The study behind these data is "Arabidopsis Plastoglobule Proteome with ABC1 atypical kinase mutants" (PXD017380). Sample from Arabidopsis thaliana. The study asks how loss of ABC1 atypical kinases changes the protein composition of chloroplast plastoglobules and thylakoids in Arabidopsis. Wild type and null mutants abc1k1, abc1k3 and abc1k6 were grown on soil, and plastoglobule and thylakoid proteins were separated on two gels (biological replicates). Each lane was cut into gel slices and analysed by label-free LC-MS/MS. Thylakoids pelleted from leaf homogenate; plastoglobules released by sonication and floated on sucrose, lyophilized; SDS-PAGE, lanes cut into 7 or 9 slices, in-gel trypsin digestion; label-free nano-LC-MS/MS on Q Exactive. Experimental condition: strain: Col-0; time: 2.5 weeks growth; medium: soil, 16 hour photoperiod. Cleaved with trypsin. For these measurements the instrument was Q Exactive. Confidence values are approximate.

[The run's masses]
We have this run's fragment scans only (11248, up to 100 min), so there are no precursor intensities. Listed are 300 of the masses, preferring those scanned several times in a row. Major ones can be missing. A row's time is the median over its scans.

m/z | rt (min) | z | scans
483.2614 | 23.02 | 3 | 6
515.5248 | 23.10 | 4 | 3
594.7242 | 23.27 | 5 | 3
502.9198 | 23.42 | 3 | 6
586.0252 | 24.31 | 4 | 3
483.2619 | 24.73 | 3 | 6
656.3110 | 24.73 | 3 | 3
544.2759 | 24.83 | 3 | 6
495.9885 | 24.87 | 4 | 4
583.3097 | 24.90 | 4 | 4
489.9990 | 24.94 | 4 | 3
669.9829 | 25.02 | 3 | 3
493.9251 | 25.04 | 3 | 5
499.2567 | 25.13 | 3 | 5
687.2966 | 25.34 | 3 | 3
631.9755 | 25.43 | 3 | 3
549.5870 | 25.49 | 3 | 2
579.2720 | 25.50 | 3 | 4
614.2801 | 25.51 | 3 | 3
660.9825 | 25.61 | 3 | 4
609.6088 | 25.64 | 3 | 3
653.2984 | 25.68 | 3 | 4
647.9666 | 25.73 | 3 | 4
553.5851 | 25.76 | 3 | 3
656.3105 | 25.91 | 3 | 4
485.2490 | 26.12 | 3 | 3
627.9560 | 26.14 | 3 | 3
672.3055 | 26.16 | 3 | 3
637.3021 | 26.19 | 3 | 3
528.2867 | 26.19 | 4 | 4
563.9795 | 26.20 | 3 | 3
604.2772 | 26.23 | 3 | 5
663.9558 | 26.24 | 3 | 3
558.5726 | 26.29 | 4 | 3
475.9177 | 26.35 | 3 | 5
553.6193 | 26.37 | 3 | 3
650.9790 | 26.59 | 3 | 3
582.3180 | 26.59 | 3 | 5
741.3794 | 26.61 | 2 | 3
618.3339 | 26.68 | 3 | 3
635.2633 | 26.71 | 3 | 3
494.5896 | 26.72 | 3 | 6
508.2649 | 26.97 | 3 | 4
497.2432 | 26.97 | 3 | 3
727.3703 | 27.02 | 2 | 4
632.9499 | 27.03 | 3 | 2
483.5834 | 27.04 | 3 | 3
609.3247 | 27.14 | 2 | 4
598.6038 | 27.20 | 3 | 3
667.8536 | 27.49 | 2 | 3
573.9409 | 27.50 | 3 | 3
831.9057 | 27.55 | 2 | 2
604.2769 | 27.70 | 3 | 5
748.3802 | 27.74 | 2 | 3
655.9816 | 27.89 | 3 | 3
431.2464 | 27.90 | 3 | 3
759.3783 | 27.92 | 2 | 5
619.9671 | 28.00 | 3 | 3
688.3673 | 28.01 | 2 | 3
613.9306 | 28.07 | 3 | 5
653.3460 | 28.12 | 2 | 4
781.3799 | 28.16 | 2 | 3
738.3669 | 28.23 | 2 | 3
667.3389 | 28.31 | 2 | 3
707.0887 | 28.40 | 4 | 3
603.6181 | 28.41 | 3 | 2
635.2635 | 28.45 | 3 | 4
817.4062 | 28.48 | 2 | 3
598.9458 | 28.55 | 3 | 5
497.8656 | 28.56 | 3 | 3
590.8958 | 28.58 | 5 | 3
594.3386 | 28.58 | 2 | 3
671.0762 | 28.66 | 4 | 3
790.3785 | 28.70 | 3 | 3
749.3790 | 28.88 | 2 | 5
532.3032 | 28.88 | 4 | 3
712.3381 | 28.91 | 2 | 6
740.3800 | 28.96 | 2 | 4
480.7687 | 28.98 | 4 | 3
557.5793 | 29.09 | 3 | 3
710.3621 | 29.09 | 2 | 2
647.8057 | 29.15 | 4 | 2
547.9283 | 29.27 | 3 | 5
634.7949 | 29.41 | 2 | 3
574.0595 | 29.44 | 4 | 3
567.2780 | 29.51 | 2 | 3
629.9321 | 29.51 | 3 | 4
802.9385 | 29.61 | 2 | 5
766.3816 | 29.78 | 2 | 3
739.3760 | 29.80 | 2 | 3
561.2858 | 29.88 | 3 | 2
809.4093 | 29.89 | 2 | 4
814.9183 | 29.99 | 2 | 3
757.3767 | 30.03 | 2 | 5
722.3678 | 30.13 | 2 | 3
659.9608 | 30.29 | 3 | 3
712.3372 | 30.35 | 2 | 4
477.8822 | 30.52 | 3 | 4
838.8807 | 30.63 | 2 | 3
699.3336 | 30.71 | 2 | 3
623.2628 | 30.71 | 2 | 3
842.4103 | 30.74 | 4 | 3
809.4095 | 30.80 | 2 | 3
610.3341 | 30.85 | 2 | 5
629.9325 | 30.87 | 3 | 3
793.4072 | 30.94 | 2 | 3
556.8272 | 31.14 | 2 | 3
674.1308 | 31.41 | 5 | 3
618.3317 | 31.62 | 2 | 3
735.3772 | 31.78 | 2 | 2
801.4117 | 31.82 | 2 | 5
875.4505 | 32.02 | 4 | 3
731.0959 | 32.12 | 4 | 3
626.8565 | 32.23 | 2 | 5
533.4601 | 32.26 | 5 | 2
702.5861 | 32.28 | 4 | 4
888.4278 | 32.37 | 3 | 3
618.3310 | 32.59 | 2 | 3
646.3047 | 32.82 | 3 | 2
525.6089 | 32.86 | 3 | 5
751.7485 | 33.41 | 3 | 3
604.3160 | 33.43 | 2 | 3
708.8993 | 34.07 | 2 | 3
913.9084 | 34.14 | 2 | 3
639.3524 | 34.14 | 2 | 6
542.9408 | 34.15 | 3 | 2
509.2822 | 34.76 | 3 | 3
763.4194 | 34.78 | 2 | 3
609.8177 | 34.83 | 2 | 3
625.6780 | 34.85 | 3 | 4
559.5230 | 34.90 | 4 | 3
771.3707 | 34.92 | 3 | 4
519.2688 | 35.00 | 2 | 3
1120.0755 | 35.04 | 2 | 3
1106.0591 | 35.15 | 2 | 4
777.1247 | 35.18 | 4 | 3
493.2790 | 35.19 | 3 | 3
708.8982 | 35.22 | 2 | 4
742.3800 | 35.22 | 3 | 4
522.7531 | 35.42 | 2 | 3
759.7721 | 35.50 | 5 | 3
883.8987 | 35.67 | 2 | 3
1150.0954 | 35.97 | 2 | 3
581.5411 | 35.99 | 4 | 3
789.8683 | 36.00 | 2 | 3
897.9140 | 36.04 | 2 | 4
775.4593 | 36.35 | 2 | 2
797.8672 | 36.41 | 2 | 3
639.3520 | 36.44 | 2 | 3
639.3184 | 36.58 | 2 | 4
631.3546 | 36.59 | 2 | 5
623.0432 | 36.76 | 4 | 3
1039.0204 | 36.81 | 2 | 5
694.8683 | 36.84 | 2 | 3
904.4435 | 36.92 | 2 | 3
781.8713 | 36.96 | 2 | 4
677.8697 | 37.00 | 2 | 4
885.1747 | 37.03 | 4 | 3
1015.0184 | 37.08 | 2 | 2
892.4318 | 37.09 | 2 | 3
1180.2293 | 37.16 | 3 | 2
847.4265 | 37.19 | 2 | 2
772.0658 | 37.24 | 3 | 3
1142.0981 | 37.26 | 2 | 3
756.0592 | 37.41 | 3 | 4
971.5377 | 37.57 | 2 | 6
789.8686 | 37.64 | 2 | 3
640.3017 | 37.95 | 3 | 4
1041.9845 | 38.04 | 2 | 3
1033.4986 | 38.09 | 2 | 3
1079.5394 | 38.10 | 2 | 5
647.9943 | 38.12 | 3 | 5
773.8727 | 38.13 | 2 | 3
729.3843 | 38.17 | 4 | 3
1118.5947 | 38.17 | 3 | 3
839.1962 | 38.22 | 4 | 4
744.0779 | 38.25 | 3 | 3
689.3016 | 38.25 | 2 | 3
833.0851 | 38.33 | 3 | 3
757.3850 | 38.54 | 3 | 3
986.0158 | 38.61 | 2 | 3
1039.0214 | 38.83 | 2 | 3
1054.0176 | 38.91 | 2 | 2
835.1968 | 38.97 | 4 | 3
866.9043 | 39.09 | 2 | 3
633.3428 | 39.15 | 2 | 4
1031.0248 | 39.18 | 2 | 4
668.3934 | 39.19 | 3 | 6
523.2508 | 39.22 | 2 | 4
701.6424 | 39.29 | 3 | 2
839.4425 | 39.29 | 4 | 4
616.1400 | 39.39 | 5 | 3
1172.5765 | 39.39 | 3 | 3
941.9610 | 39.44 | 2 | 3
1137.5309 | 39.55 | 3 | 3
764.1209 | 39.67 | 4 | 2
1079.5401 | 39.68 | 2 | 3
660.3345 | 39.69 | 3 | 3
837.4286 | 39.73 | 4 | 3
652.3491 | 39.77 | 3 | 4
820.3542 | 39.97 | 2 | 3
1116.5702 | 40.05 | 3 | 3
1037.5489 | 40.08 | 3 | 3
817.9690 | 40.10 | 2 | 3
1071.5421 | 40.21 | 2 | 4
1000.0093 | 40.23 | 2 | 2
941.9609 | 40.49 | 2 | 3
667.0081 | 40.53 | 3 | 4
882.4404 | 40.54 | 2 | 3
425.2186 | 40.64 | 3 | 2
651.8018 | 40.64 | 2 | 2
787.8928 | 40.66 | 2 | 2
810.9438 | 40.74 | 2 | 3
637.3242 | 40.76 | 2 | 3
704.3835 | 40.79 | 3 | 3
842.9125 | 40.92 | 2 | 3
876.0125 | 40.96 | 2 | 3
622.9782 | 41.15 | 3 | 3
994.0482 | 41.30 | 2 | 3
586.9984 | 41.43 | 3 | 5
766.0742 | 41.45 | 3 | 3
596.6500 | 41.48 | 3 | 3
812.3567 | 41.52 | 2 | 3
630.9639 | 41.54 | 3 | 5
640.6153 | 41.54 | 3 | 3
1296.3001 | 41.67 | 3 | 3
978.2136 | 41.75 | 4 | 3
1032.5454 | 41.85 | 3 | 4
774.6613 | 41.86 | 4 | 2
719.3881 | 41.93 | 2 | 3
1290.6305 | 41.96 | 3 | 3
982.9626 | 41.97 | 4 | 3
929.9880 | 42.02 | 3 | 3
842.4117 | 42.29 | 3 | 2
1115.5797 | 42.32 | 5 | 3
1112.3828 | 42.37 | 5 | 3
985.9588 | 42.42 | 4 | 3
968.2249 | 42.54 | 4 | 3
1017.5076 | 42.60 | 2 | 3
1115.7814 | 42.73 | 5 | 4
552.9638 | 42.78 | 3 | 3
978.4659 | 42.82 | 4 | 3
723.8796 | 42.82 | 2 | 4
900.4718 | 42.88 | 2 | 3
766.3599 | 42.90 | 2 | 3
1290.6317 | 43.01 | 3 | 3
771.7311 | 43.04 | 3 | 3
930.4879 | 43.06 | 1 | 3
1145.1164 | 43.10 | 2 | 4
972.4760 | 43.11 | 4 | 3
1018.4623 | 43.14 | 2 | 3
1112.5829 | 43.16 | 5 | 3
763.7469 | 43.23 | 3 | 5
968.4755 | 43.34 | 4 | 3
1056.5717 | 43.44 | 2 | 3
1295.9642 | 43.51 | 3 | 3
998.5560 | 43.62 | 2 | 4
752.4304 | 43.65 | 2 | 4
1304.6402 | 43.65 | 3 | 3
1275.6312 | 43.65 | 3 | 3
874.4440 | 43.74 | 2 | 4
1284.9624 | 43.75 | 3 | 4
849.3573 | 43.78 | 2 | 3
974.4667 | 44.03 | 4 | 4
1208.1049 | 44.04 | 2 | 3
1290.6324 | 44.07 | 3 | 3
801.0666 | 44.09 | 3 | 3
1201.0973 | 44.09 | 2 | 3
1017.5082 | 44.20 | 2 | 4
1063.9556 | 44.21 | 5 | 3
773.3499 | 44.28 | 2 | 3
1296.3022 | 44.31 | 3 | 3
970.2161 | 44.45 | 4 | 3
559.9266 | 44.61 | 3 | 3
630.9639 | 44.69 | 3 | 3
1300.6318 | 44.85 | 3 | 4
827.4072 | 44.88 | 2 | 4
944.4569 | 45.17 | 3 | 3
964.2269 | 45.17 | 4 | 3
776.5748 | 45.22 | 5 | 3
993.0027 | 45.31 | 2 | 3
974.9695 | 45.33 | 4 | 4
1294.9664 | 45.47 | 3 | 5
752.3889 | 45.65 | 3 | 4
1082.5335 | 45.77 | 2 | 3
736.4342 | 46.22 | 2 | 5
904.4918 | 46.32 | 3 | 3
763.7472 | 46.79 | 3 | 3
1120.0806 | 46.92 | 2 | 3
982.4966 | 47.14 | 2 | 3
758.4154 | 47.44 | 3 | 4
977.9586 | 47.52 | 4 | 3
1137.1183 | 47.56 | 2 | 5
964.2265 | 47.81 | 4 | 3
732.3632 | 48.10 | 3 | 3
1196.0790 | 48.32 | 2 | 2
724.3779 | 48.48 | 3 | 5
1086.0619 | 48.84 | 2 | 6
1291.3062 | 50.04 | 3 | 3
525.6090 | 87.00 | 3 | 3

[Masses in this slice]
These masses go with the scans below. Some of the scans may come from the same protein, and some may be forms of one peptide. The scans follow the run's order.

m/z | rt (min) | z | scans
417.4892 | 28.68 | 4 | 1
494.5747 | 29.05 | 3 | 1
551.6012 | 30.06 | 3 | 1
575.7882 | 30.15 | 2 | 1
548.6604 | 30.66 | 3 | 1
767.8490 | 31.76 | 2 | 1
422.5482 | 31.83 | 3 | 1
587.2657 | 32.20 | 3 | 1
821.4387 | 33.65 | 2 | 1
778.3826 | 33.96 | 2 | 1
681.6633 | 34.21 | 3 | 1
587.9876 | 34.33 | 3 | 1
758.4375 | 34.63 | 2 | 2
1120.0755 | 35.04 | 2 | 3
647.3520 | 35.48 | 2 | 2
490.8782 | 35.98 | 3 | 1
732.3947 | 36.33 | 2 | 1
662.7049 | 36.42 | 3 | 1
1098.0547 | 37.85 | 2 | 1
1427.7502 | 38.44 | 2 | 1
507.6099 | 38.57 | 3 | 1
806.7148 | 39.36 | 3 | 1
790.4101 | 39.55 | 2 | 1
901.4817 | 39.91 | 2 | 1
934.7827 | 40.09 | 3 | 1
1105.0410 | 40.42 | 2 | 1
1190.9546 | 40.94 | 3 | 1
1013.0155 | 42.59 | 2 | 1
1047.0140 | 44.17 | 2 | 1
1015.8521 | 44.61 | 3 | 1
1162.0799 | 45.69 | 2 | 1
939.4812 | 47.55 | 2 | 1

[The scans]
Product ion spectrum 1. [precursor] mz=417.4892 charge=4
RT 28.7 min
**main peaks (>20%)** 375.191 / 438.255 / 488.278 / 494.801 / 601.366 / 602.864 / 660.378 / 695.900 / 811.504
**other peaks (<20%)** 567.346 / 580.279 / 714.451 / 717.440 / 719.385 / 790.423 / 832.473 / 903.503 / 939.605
What each peak is:
* 811.50 = y7
* 488.28 = y4
* 601.37 = y5
* 660.38 = y12(2+)
* 695.90 = y13(2+)
* 602.86 = y11(2+)
* 939.61 = y8
* 567.35 = y10(2+)
* 714.45 = y6
Match: YLADAGHKPLLLEAR
Estimated confidence: 99%

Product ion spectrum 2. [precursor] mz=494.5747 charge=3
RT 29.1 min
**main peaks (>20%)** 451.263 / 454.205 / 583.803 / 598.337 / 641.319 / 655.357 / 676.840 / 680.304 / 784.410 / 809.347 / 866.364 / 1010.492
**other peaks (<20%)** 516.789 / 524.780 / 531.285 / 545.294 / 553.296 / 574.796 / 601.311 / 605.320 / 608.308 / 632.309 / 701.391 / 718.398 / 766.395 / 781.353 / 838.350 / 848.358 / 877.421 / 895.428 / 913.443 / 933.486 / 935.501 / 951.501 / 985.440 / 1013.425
What each peak is:
* 451.26 = y3
* 454.21 = b4-H2O
* 655.36 = y5
* 680.30 = b6-H2O
* 866.36 = b8-H2O
* 641.32 = y10(2+)
* 676.84 = y11(2+)
* 598.34 = y4
* 784.41 = y6
* 583.80 = y9(2+)
* 809.35 = b7-H2O
* 1010.49 = y8
* 632.31 = y10-H2O(2+)
* 766.40 = y6-H2O
* 895.43 = y7-H2O
* 574.80 = y9-H2O(2+)
* 913.44 = y7
* 1013.43 = b9-H2O
Match: EADRPEEGFYIR
Estimated confidence: 99%

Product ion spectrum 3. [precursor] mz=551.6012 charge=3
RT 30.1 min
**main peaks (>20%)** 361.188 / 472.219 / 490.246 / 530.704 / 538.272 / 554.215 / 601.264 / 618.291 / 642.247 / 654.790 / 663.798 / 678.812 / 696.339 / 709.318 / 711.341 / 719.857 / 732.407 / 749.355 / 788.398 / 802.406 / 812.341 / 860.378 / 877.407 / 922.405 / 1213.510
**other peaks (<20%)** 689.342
What each peak is:
* 361.19 = y3
* 472.22 = y4-H2O
* 618.29 = y5
* 788.40 = y7
* 654.79 = y12-H2O(2+)
* 601.26 = y5-NH3
* 1213.51 = y11
* 663.80 = y12(2+)
* 711.34 = y13-H2O(2+)
* 922.41 = b9
Match: NVIIANSEGIQEADR, carrying an aluminium ion in place of three protons (+23.958 Da) at an undetermined site
Estimated confidence: 40%
Could also be: none of these - 60%

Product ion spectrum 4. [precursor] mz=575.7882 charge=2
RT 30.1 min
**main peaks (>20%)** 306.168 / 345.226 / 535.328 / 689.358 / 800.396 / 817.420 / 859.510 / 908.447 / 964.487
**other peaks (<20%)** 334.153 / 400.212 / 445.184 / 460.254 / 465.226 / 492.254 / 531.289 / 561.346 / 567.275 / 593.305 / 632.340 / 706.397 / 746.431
What each peak is:
* 817.42 = y8
* 689.36 = y7
* 964.49 = y9
* 800.40 = y8-NH3
* 345.23 = y3
* 567.28 = p-NH3(2+)
* 531.29 = y5
* 334.15 = b2
* 400.21 = y8-H2O(2+)
* 632.34 = y6
* 460.25 = y4
* 445.18 = b3-NH3
Match: WFQGTADAVR
Estimated confidence: 99%

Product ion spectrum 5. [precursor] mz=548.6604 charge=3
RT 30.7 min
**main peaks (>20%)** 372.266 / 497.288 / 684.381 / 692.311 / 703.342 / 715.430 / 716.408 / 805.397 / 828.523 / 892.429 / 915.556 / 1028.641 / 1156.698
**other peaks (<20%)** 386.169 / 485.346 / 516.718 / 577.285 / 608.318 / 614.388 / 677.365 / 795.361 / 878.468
What each peak is:
* 915.56 = y8
* 372.27 = y3
* 1028.64 = y9
* 1156.70 = y11
* 715.43 = y6
* 828.52 = y7
* 716.41 = y14(2+)
* 485.35 = y4
* 614.39 = y5
Match: IVSSTGALSLTEIPKK
Estimated confidence: 99%

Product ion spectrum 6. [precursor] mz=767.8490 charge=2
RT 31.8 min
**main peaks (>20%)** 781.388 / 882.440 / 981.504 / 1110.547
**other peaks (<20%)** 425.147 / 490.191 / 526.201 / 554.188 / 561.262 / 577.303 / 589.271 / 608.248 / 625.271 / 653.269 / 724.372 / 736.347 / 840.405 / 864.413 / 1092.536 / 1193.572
What each peak is:
* 882.44 = y8
* 781.39 = y7
* 981.50 = y9
* 1110.55 = y10
* 577.30 = y5
* 724.37 = y6
* 425.15 = b4
* 1092.54 = y10-H2O
* 554.19 = b5
* 864.41 = y8-H2O
* 526.20 = a5
* 625.27 = a6
* 653.27 = b6
Match: GGYM[Oxidation]EVTGFTSDVR
Estimated confidence: 90%

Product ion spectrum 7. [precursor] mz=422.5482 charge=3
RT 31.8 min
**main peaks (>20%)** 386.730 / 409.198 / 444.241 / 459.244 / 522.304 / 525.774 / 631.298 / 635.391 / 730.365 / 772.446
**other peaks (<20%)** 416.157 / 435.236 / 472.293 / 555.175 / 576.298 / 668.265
What each peak is:
* 522.30 = y4
* 635.39 = y5
* 444.24 = y7(2+)
* 386.73 = y6(2+)
* 525.77 = y8(2+)
* 772.45 = y6
* 576.30 = y9(2+)
* 435.24 = y7-H2O(2+)
* 416.16 = int. YDH
Match: NTYDHLLFSR
Estimated confidence: 99%

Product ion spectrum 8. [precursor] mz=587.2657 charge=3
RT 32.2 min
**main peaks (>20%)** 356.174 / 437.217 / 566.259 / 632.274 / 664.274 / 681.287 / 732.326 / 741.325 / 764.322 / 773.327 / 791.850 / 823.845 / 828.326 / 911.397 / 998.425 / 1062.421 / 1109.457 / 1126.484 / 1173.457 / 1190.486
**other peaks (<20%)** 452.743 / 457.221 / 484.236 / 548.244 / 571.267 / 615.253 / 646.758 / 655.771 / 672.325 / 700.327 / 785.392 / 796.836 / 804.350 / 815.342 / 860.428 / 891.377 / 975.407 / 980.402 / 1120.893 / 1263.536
What each peak is:
* 664.27 = y10(2+)
* 998.43 = y8-CH4SO
* 823.85 = y13(2+)
* 1062.42 = y8
* 1190.49 = y9
* 1126.48 = y9-CH4SO
* 681.29 = y5
* 773.33 = y12(2+)
* 632.27 = y10-CH4SO(2+)
* 791.85 = y13-CH4SO(2+)
* 566.26 = y4
* 764.32 = y12-H2O(2+)
* 437.22 = y3
* 828.33 = y6
* 356.17 = int. AFH
* 741.33 = y12-CH4SO(2+)
* 911.40 = y7-CH4SO
* 1173.46 = y9-NH3
* 1263.54 = y10-CH4SO
* 815.34 = y13-NH3(2+)
* 548.24 = y4-H2O
* 975.41 = y7
* 655.77 = y10-NH3(2+)
* 785.39 = b7
* 457.22 = int. TAFH
Match: LTAFHQSFM[Oxidation]DEFRD
Estimated confidence: 99%

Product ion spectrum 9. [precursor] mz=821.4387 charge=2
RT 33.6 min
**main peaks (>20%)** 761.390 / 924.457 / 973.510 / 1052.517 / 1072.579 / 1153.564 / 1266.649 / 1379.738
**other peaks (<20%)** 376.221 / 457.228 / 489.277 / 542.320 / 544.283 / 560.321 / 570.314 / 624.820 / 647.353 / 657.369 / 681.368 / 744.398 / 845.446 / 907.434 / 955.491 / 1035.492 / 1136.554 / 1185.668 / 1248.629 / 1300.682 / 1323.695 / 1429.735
What each peak is:
* 1153.56 = y10
* 1266.65 = y11
* 924.46 = y8
* 1052.52 = y9
* 1379.74 = y12
* 761.39 = y7
* 376.22 = b3
* 1248.63 = y11-H2O
* 1035.49 = y9-NH3
* 1136.55 = b10-NH3
* 647.35 = y6
* 489.28 = y4
* 560.32 = y5
* 907.43 = y8-NH3
* 681.37 = y12-H2O(2+)
* 624.82 = y11-H2O(2+)
Match: VYILTQYNSASLNR
Estimated confidence: 99%

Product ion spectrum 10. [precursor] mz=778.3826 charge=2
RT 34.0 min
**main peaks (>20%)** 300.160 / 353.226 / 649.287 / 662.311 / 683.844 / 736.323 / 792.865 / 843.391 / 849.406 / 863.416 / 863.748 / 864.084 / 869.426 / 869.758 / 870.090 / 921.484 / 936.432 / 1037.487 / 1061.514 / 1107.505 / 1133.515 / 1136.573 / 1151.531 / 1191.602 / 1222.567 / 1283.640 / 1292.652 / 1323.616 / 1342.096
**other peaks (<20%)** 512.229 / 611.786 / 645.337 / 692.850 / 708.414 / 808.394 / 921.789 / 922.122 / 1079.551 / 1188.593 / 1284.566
What each peak is: no ion series assigned
Match: unidentified

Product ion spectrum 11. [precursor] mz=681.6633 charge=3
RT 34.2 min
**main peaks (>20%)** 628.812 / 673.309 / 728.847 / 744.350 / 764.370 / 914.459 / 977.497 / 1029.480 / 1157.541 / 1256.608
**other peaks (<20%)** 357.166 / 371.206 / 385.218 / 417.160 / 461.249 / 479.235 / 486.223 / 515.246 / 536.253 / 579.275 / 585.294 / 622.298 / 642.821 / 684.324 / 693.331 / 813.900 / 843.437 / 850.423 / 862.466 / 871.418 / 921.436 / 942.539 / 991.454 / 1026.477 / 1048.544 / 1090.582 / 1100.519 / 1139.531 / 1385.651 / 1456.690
What each peak is:
* 1157.54 = y12
* 1256.61 = y13
* 764.37 = y16(2+)
* 1029.48 = y10
* 728.85 = y15(2+)
* 744.35 = y7
* 628.81 = y13(2+)
* 673.31 = y6
* 914.46 = y9
* 579.28 = y12(2+)
* 536.25 = y5
* 1385.65 = y14
* 1100.52 = y11
* 871.42 = y18(2+)
* 693.33 = y14(2+)
* 1456.69 = y15
* 684.32 = y14-H2O(2+)
* 1139.53 = y12-H2O
* 813.90 = y17(2+)
* 515.25 = y10(2+)
* 479.24 = y4
Match: AMVDVAAEVGADAVAHGC[Propionamide]TGK
Estimated confidence: 70%
Could also be: none of these - 30%

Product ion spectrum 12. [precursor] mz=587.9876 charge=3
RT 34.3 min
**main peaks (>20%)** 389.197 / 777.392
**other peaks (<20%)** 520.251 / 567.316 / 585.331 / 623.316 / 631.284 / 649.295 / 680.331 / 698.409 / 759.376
What each peak is:
* 777.39 = y8
* 389.20 = y8(2+)
* 680.33 = y7
* 585.33 = b6
* 698.41 = b7
* 623.32 = y6
* 759.38 = y8-H2O
* 567.32 = b6-H2O
Match: LLEATGISTVPGSGFGQK
Estimated confidence: 90%

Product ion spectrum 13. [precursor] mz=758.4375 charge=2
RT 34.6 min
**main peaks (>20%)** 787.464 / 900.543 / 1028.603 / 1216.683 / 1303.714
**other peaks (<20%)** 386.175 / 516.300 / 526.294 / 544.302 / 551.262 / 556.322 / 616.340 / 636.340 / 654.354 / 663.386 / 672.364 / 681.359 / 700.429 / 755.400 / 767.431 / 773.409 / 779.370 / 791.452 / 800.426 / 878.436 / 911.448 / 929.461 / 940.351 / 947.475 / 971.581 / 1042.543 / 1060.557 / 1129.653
Compared with scan 5, this peptide measures about 128.10 Da lighter. Shifted by that mass: that scan's y7 to 700.43 (y6 here), y8 to 787.46 (y7 here), y9 to 900.54 (y8 here), y11 to 1028.60 (y10 here).
What each peak is:
* 1303.71 = y13
* 1028.60 = y10
* 787.46 = y7
* 900.54 = y8
* 1216.68 = y12
* 1129.65 = y11
* 971.58 = y9
* 700.43 = y6
* 556.32 = y11-H2O(2+)
Match: IVSSTGALSLTEIPK
Estimated confidence: 99%

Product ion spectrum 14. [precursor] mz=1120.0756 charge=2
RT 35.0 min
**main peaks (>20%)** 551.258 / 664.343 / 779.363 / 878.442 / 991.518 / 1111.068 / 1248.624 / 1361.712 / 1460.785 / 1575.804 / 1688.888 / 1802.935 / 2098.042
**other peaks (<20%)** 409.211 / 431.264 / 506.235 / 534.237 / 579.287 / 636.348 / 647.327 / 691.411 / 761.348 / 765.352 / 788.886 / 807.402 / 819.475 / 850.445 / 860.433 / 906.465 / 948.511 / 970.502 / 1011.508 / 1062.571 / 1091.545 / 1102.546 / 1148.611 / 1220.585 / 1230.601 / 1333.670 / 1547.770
What each peak is: no ion series assigned
Match: unassigned

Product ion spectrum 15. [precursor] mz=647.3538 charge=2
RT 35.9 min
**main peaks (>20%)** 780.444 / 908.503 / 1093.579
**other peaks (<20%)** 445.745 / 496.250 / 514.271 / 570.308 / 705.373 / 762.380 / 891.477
What each peak is:
* 780.44 = y6
* 1093.58 = y9
* 908.50 = y7
* 570.31 = y4
* 891.48 = y7-NH3
* 445.75 = y7-H2O(2+)
* 496.25 = b5-H2O
* 514.27 = b5
Match: SLGQQPITFFR
Estimated confidence: 90%

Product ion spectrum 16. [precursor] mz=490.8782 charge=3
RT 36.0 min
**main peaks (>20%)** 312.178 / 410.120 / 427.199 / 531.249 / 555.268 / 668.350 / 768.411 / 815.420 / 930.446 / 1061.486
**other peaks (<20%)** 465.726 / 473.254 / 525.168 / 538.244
What each peak is:
* 312.18 = y2
* 930.45 = y7
* 555.27 = y4
* 815.42 = y6
* 1061.49 = y8
* 668.35 = y5
* 531.25 = y8(2+)
* 525.17 = int. DYMD
* 538.24 = y4-NH3
* 465.73 = y7(2+)
Match: MDYMDFIQDHR
Estimated confidence: 99%

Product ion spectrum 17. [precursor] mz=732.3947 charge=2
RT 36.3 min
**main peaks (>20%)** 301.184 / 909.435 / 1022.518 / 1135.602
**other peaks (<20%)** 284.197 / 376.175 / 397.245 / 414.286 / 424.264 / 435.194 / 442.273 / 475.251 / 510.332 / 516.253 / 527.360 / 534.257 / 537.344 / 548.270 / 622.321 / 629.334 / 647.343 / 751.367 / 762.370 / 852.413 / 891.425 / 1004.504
What each peak is:
* 1022.52 = y9
* 909.44 = y8
* 1135.60 = y10
* 442.27 = b5
* 852.41 = y7
* 622.32 = y5
* 475.25 = y4
* 1004.50 = y9-H2O
* 891.43 = y8-H2O
* 284.20 = int. GLI
* 751.37 = y6
* 537.34 = b6-H2O
Match: GTGLILGTEFVDNK
Estimated confidence: 99%

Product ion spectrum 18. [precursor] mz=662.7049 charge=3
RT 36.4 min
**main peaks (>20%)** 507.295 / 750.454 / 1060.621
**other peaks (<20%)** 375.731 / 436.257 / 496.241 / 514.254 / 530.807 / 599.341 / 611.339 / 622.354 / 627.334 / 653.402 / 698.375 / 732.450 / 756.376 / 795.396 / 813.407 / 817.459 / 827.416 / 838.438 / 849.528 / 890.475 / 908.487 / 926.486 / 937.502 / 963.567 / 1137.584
What each peak is:
* 750.45 = y7
* 507.30 = int. PPQLA
* 1060.62 = y10
* 653.40 = y6
* 375.73 = y7(2+)
* 514.25 = int. PLTSD
* 926.49 = b9
* 813.41 = b8
* 627.33 = int. PLTSDL
* 849.53 = y8
* 436.26 = int. PPQL
* 1137.58 = b11
* 963.57 = y9
* 698.38 = b7
* 611.34 = b6
* 795.40 = b8-H2O
Match: VAEPLTSDLPNVPPQLAPK
Estimated confidence: 99%

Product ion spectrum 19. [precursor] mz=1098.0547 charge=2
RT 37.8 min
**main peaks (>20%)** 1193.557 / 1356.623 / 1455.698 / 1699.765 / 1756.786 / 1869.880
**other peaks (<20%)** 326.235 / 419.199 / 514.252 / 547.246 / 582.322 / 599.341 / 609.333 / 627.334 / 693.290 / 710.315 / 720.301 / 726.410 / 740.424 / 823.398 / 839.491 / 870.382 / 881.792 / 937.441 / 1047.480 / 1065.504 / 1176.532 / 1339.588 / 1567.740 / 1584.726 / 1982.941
What each peak is:
* 1756.79 = y14
* 1356.62 = y10
* 1193.56 = y9
* 1455.70 = y11
* 1869.88 = y15
* 1699.77 = y13
* 1065.50 = y8
* 1584.73 = y12
* 710.32 = y5
* 1982.94 = y16
* 937.44 = y7
* 547.25 = y4
* 1047.48 = y8-H2O
* 1339.59 = y10-NH3
* 740.42 = b7
* 823.40 = y6
* 1176.53 = y9-NH3
* 839.49 = b8
* 870.38 = y14-NH3(2+)
* 693.29 = y5-NH3
Match: LVLLGDEVYQQNIYQDER
Estimated confidence: 99%

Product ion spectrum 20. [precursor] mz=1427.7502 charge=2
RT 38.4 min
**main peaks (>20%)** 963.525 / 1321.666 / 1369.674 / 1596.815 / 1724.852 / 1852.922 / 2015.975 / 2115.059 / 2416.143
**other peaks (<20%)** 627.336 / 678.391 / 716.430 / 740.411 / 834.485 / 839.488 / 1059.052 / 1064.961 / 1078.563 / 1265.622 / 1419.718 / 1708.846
Compared with scan 19, this peptide measures about 659.39 Da heavier. Recurring here: that scan's b7 and b8. Moved by the same mass: scan 19's y7 to 1596.82 (y13 here), y9 to 1852.92 (y15 here), y10 to 2015.98 (y16 here), y11 to 2115.06 (y17 here), y14 to 2416.14 (y20 here).
What each peak is:
* 2015.98 = y16
* 2416.14 = y20
* 1852.92 = y15
* 1369.67 = y11
* 1596.82 = y13
* 2115.06 = y17
* 1724.85 = y14
* 1321.67 = y22(2+)
* 963.53 = y8
* 1078.56 = y9
* 678.39 = y6
* 834.49 = y7
* 839.49 = b8
* 740.41 = b7
Match: LVLLGDEVYQQNIYQDERPFISSK
Estimated confidence: 90%

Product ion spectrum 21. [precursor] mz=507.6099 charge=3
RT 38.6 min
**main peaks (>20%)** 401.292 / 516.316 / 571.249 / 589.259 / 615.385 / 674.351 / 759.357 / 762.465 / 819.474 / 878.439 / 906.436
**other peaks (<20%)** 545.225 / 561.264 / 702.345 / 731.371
What each peak is:
* 759.36 = b6
* 516.32 = y4
* 615.39 = y5
* 906.44 = b7
* 878.44 = a7
* 762.47 = y6
* 731.37 = a6
Match: EWSKLDFVQLQK
Estimated confidence: 90%

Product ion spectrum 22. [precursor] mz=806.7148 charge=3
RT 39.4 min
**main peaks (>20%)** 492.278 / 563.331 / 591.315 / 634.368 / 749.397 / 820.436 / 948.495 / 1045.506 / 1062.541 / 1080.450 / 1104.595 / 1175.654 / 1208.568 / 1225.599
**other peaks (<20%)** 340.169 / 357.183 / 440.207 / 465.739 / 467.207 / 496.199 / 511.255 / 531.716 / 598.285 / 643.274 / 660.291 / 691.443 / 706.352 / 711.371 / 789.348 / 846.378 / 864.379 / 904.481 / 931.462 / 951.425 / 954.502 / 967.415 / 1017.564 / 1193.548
What each peak is:
* 1225.60 = y11
* 820.44 = y8
* 749.40 = y7
* 1062.54 = y10
* 948.50 = y9
* 1080.45 = b10
* 634.37 = y6
* 1208.57 = y11-NH3
* 563.33 = y5
* 1045.51 = y10-NH3
* 931.46 = y9-NH3
* 951.43 = b9
* 465.74 = y9-H2O(2+)
* 1193.55 = b11
* 357.18 = b3
* 660.29 = b6-H2O
* 789.35 = b7-H2O
* 864.38 = b8
* 846.38 = b8-H2O
Match: QDISSFEGSEIYNQADAAGFIR
Estimated confidence: 90%

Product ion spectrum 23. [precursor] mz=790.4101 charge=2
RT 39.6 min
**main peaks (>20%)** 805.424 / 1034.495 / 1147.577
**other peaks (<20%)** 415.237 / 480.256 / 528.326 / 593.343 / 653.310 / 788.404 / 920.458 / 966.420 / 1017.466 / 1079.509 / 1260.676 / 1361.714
What each peak is:
* 805.42 = y7
* 1147.58 = y10
* 1034.50 = y9
* 920.46 = y8
* 593.34 = y5
* 1260.68 = y11
* 1361.71 = y12
* 415.24 = b4-H2O
* 480.26 = y4
* 788.40 = y7-NH3
* 1017.47 = y9-NH3
* 528.33 = b5-H2O
Match: FATILNDPDLASFR
Estimated confidence: 99%

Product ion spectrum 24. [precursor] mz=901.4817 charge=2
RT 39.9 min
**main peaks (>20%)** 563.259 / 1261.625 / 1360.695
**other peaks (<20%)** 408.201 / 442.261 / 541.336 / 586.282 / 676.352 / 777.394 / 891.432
What each peak is:
* 563.26 = y4
* 1360.70 = y11
* 1261.63 = y10
* 442.26 = b5
* 676.35 = y5
* 777.39 = y6
* 891.43 = y7
* 541.34 = b6
Match: LVSAAVEQLNTLPFYH
Estimated confidence: 90%

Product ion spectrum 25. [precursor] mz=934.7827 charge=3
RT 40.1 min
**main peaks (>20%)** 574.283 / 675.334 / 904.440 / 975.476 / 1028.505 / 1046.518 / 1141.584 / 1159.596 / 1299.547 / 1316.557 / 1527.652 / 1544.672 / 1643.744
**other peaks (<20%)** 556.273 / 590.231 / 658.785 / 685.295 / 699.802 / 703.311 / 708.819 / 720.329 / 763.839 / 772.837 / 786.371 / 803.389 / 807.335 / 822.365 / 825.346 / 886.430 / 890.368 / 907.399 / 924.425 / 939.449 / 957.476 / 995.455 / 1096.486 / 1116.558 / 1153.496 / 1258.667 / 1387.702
What each peak is:
* 574.28 = y6
* 1046.52 = y11
* 904.44 = y9
* 975.48 = y10
* 1544.67 = b15
* 675.33 = y7
* 1316.56 = b13
* 1159.60 = y12
* 1527.65 = b15-NH3
* 1299.55 = b13-NH3
* 1028.51 = y11-H2O
* 1643.74 = b16
* 1141.58 = y12-H2O
* 803.39 = y8
* 1387.70 = y14
* 720.33 = b7
* 1258.67 = y13
* 957.48 = y10-H2O
* 924.43 = b9
* 703.31 = b7-NH3
* 786.37 = y8-NH3
* 886.43 = y9-H2O
* 1153.50 = b12
* 556.27 = y6-H2O
* 907.40 = b9-NH3
* 1096.49 = b11
Match: AYNSNGLGFGDGYVEVLAATQTPGESGK
Estimated confidence: 99%

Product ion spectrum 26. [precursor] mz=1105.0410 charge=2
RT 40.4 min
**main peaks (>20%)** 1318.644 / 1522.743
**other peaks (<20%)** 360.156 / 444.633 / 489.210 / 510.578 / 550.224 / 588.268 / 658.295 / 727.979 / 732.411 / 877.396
What each peak is:
* 1318.64 = y12
* 1522.74 = y14
* 360.16 = int. DIM
* 588.27 = b5
* 732.41 = y6
Match: VDIMEVGFPGSSEEELETIK
Estimated confidence: 60%
Could also be: none of these - 40%

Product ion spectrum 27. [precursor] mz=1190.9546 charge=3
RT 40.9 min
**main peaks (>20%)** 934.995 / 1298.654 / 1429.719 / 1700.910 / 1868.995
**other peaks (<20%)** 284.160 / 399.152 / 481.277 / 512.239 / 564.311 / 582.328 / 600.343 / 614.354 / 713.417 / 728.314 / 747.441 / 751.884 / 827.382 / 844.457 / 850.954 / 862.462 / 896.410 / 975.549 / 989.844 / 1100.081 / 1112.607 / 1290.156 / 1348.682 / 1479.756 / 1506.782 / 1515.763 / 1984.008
What each peak is: no ion series assigned
Match: unassigned

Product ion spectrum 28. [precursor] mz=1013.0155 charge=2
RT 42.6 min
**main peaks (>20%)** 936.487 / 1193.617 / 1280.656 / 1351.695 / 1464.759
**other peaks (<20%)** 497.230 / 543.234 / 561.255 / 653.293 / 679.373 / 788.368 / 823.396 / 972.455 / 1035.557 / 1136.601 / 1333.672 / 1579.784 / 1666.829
What each peak is:
* 1351.70 = y13
* 1280.66 = y12
* 1464.76 = y14
* 1193.62 = y11
* 936.49 = y8
* 1666.83 = y16
* 823.40 = y7
* 1035.56 = y9
* 1333.67 = y13-H2O
* 1579.78 = y15
* 653.29 = y5
* 561.26 = b6
* 1136.60 = y10
* 543.23 = b6-H2O
* 972.46 = b11-H2O
Match: LSSASDIASGTVLGLFEDSR
Estimated confidence: 99%

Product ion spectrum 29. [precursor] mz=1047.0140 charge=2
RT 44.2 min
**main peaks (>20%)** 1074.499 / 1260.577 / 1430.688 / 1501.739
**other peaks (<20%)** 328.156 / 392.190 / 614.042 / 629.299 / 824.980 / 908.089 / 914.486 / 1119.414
What each peak is:
* 1260.58 = y11
* 1430.69 = y13
* 1501.74 = y14
* 1074.50 = y10
* 629.30 = y6
* 914.49 = y9
Match: YLDSLAGLWC[Carbamidomethyl]TALGGNEPR
Estimated confidence: 90%

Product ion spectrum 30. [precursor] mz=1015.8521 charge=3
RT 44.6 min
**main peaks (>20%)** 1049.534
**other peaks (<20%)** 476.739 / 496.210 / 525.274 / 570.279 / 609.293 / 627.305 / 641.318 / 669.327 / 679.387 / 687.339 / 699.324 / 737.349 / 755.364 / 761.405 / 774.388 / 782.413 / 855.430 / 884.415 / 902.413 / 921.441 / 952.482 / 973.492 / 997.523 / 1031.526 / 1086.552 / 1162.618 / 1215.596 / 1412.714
What each peak is:
* 1049.53 = y9
* 1215.60 = b12
* 1162.62 = y10
* 952.48 = y8
* 855.43 = y7
* 1086.55 = b11
* 525.27 = y9(2+)
* 884.42 = b9-H2O
* 476.74 = y8(2+)
* 496.21 = b5-H2O
* 627.31 = b6
* 1031.53 = y9-H2O
* 609.29 = b6-H2O
* 737.35 = b8-H2O
* 687.34 = y5
* 669.33 = y5-H2O
* 755.36 = b8
Match: EGPETIGAFIAEPVMGAGGVIPPPATYFEK
Estimated confidence: 90%

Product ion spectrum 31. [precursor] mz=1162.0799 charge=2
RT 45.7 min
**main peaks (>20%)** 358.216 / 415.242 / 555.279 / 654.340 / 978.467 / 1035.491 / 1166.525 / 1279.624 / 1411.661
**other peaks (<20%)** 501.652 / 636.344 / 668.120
What each peak is:
* 1035.49 = y13
* 1279.62 = y15
* 1166.53 = y14
* 555.28 = b6-H2O
* 978.47 = y12
* 654.34 = b7-H2O
Match: EAVTATVLQMLMGGGGSFSAGGPGK
Estimated confidence: 60%
Could also be: none of these - 40%

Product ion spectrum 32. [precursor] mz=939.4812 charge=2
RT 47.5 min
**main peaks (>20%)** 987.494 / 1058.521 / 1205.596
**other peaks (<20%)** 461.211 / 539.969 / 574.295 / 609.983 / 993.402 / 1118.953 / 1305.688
What each peak is:
* 1205.60 = y10
* 987.49 = y8
* 1058.52 = y9
* 461.21 = b4
* 574.30 = b5
Match: SMLELVFAPAEEWISR
Estimated confidence: 90%

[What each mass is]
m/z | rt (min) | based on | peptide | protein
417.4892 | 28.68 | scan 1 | YLADAGHKPLLLEAR | PDS
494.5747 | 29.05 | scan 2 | EADRPEEGFYIR | APL3 (or a close relative)
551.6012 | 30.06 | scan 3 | NVIIANSEGIQEADR with an aluminium ion in place of three protons (+23.958 Da) (unlocalised) (only a guess) | ADG2, if the peptide is right
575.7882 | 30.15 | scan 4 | WFQGTADAVR | ADG2 (or a close relative)
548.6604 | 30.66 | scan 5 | IVSSTGALSLTEIPKK | LPD2
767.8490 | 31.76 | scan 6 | GGYM[Oxidation]EVTGFTSDVR | ALAAT1 (or a close relative)
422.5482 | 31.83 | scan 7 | NTYDHLLFSR | PDS
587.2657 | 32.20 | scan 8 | LTAFHQSFM[Oxidation]DEFRD | ALAAT1
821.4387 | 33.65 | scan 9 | VYILTQYNSASLNR | ADG2
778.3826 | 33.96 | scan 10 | unknown | -
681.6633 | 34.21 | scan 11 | AMVDVAAEVGADAVAHGC[Propionamide]TGK (uncertain) | At4g24830, if the peptide is right
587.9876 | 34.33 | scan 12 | LLEATGISTVPGSGFGQK | GGAT1 (or a close relative)
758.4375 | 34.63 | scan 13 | IVSSTGALSLTEIPK | LPD2
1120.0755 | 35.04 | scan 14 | unknown | -
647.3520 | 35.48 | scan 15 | SLGQQPITFFR | ALAAT1
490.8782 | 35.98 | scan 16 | MDYMDFIQDHR | ADG2
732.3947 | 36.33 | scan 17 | GTGLILGTEFVDNK | POP2
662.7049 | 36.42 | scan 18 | VAEPLTSDLPNVPPQLAPK | MPPalpha1
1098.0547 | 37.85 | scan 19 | LVLLGDEVYQQNIYQDER | GGAT1 (or a close relative)
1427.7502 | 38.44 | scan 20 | LVLLGDEVYQQNIYQDERPFISSK | GGAT1 (or a close relative)
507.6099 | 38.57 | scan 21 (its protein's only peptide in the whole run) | EWSKLDFVQLQK | Uncharacterized protein (B3H5Q8) (rests on one peptide)
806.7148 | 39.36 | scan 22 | QDISSFEGSEIYNQADAAGFIR | At4g24830
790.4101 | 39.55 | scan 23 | FATILNDPDLASFR | LPA1
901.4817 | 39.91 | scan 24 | LVSAAVEQLNTLPFYH | POP2
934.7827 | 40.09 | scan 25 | AYNSNGLGFGDGYVEVLAATQTPGESGK | ADG2
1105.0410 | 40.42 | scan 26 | VDIMEVGFPGSSEEELETIK (uncertain) | MAM1, if the peptide is right
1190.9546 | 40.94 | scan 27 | unknown | -
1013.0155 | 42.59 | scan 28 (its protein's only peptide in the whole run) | LSSASDIASGTVLGLFEDSR | LAP3 (rests on one peptide)
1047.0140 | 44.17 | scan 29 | YLDSLAGLWC[Carbamidomethyl]TALGGNEPR | POP2
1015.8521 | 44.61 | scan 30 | EGPETIGAFIAEPVMGAGGVIPPPATYFEK | POP2
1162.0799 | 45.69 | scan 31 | EAVTATVLQMLMGGGGSFSAGGPGK (uncertain) | MPPalpha1, if the peptide is right
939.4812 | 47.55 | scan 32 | SMLELVFAPAEEWISR | PDS

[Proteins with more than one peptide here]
- Scans 1, 7 and 32: 3 peptides of 15-cis-phytoene desaturase, chloroplastic/chromoplastic (PDS, Q07356). These scans cover residues 110-124, 404-413 and 436-451 of its 566 residues.
- Scans 4, 9, 16 and 25: 4 peptides of Glucose-1-phosphate adenylyltransferase large subunit 1, chloroplastic (ADG2, P55229). These scans cover residues 139-152, 157-184, 186-195 and 223-233 of its 522 residues. 1 of the peptides could also come from a close relative. Scan 3 may belong here too.
- Scans 5 and 13: 2 peptides of Dihydrolipoyl dehydrogenase 2, mitochondrial (LPD2, Q9M5K2). These scans cover residues 201-216 of its 507 residues.
- Scans 6, 8 and 15: 3 peptides of Alanine aminotransferase 1, mitochondrial (ALAAT1, F4I7I0). These scans cover residues 119-129, 370-383 and 530-543 of its 543 residues. 1 of the peptides could also come from a close relative.
- Scans 12, 19 and 20: 3 peptides of Glutamate--glyoxylate aminotransferase 1 (GGAT1, Q9LR30). These scans cover residues 244-267 and 420-437 of its 481 residues. Each could also come from a close relative.
- Scans 17, 24, 29 and 30: 4 peptides of Gamma-aminobutyrate transaminase POP2, mitochondrial (POP2, Q94CE5). These scans cover residues 89-123, 254-283 and 417-430 of its 504 residues.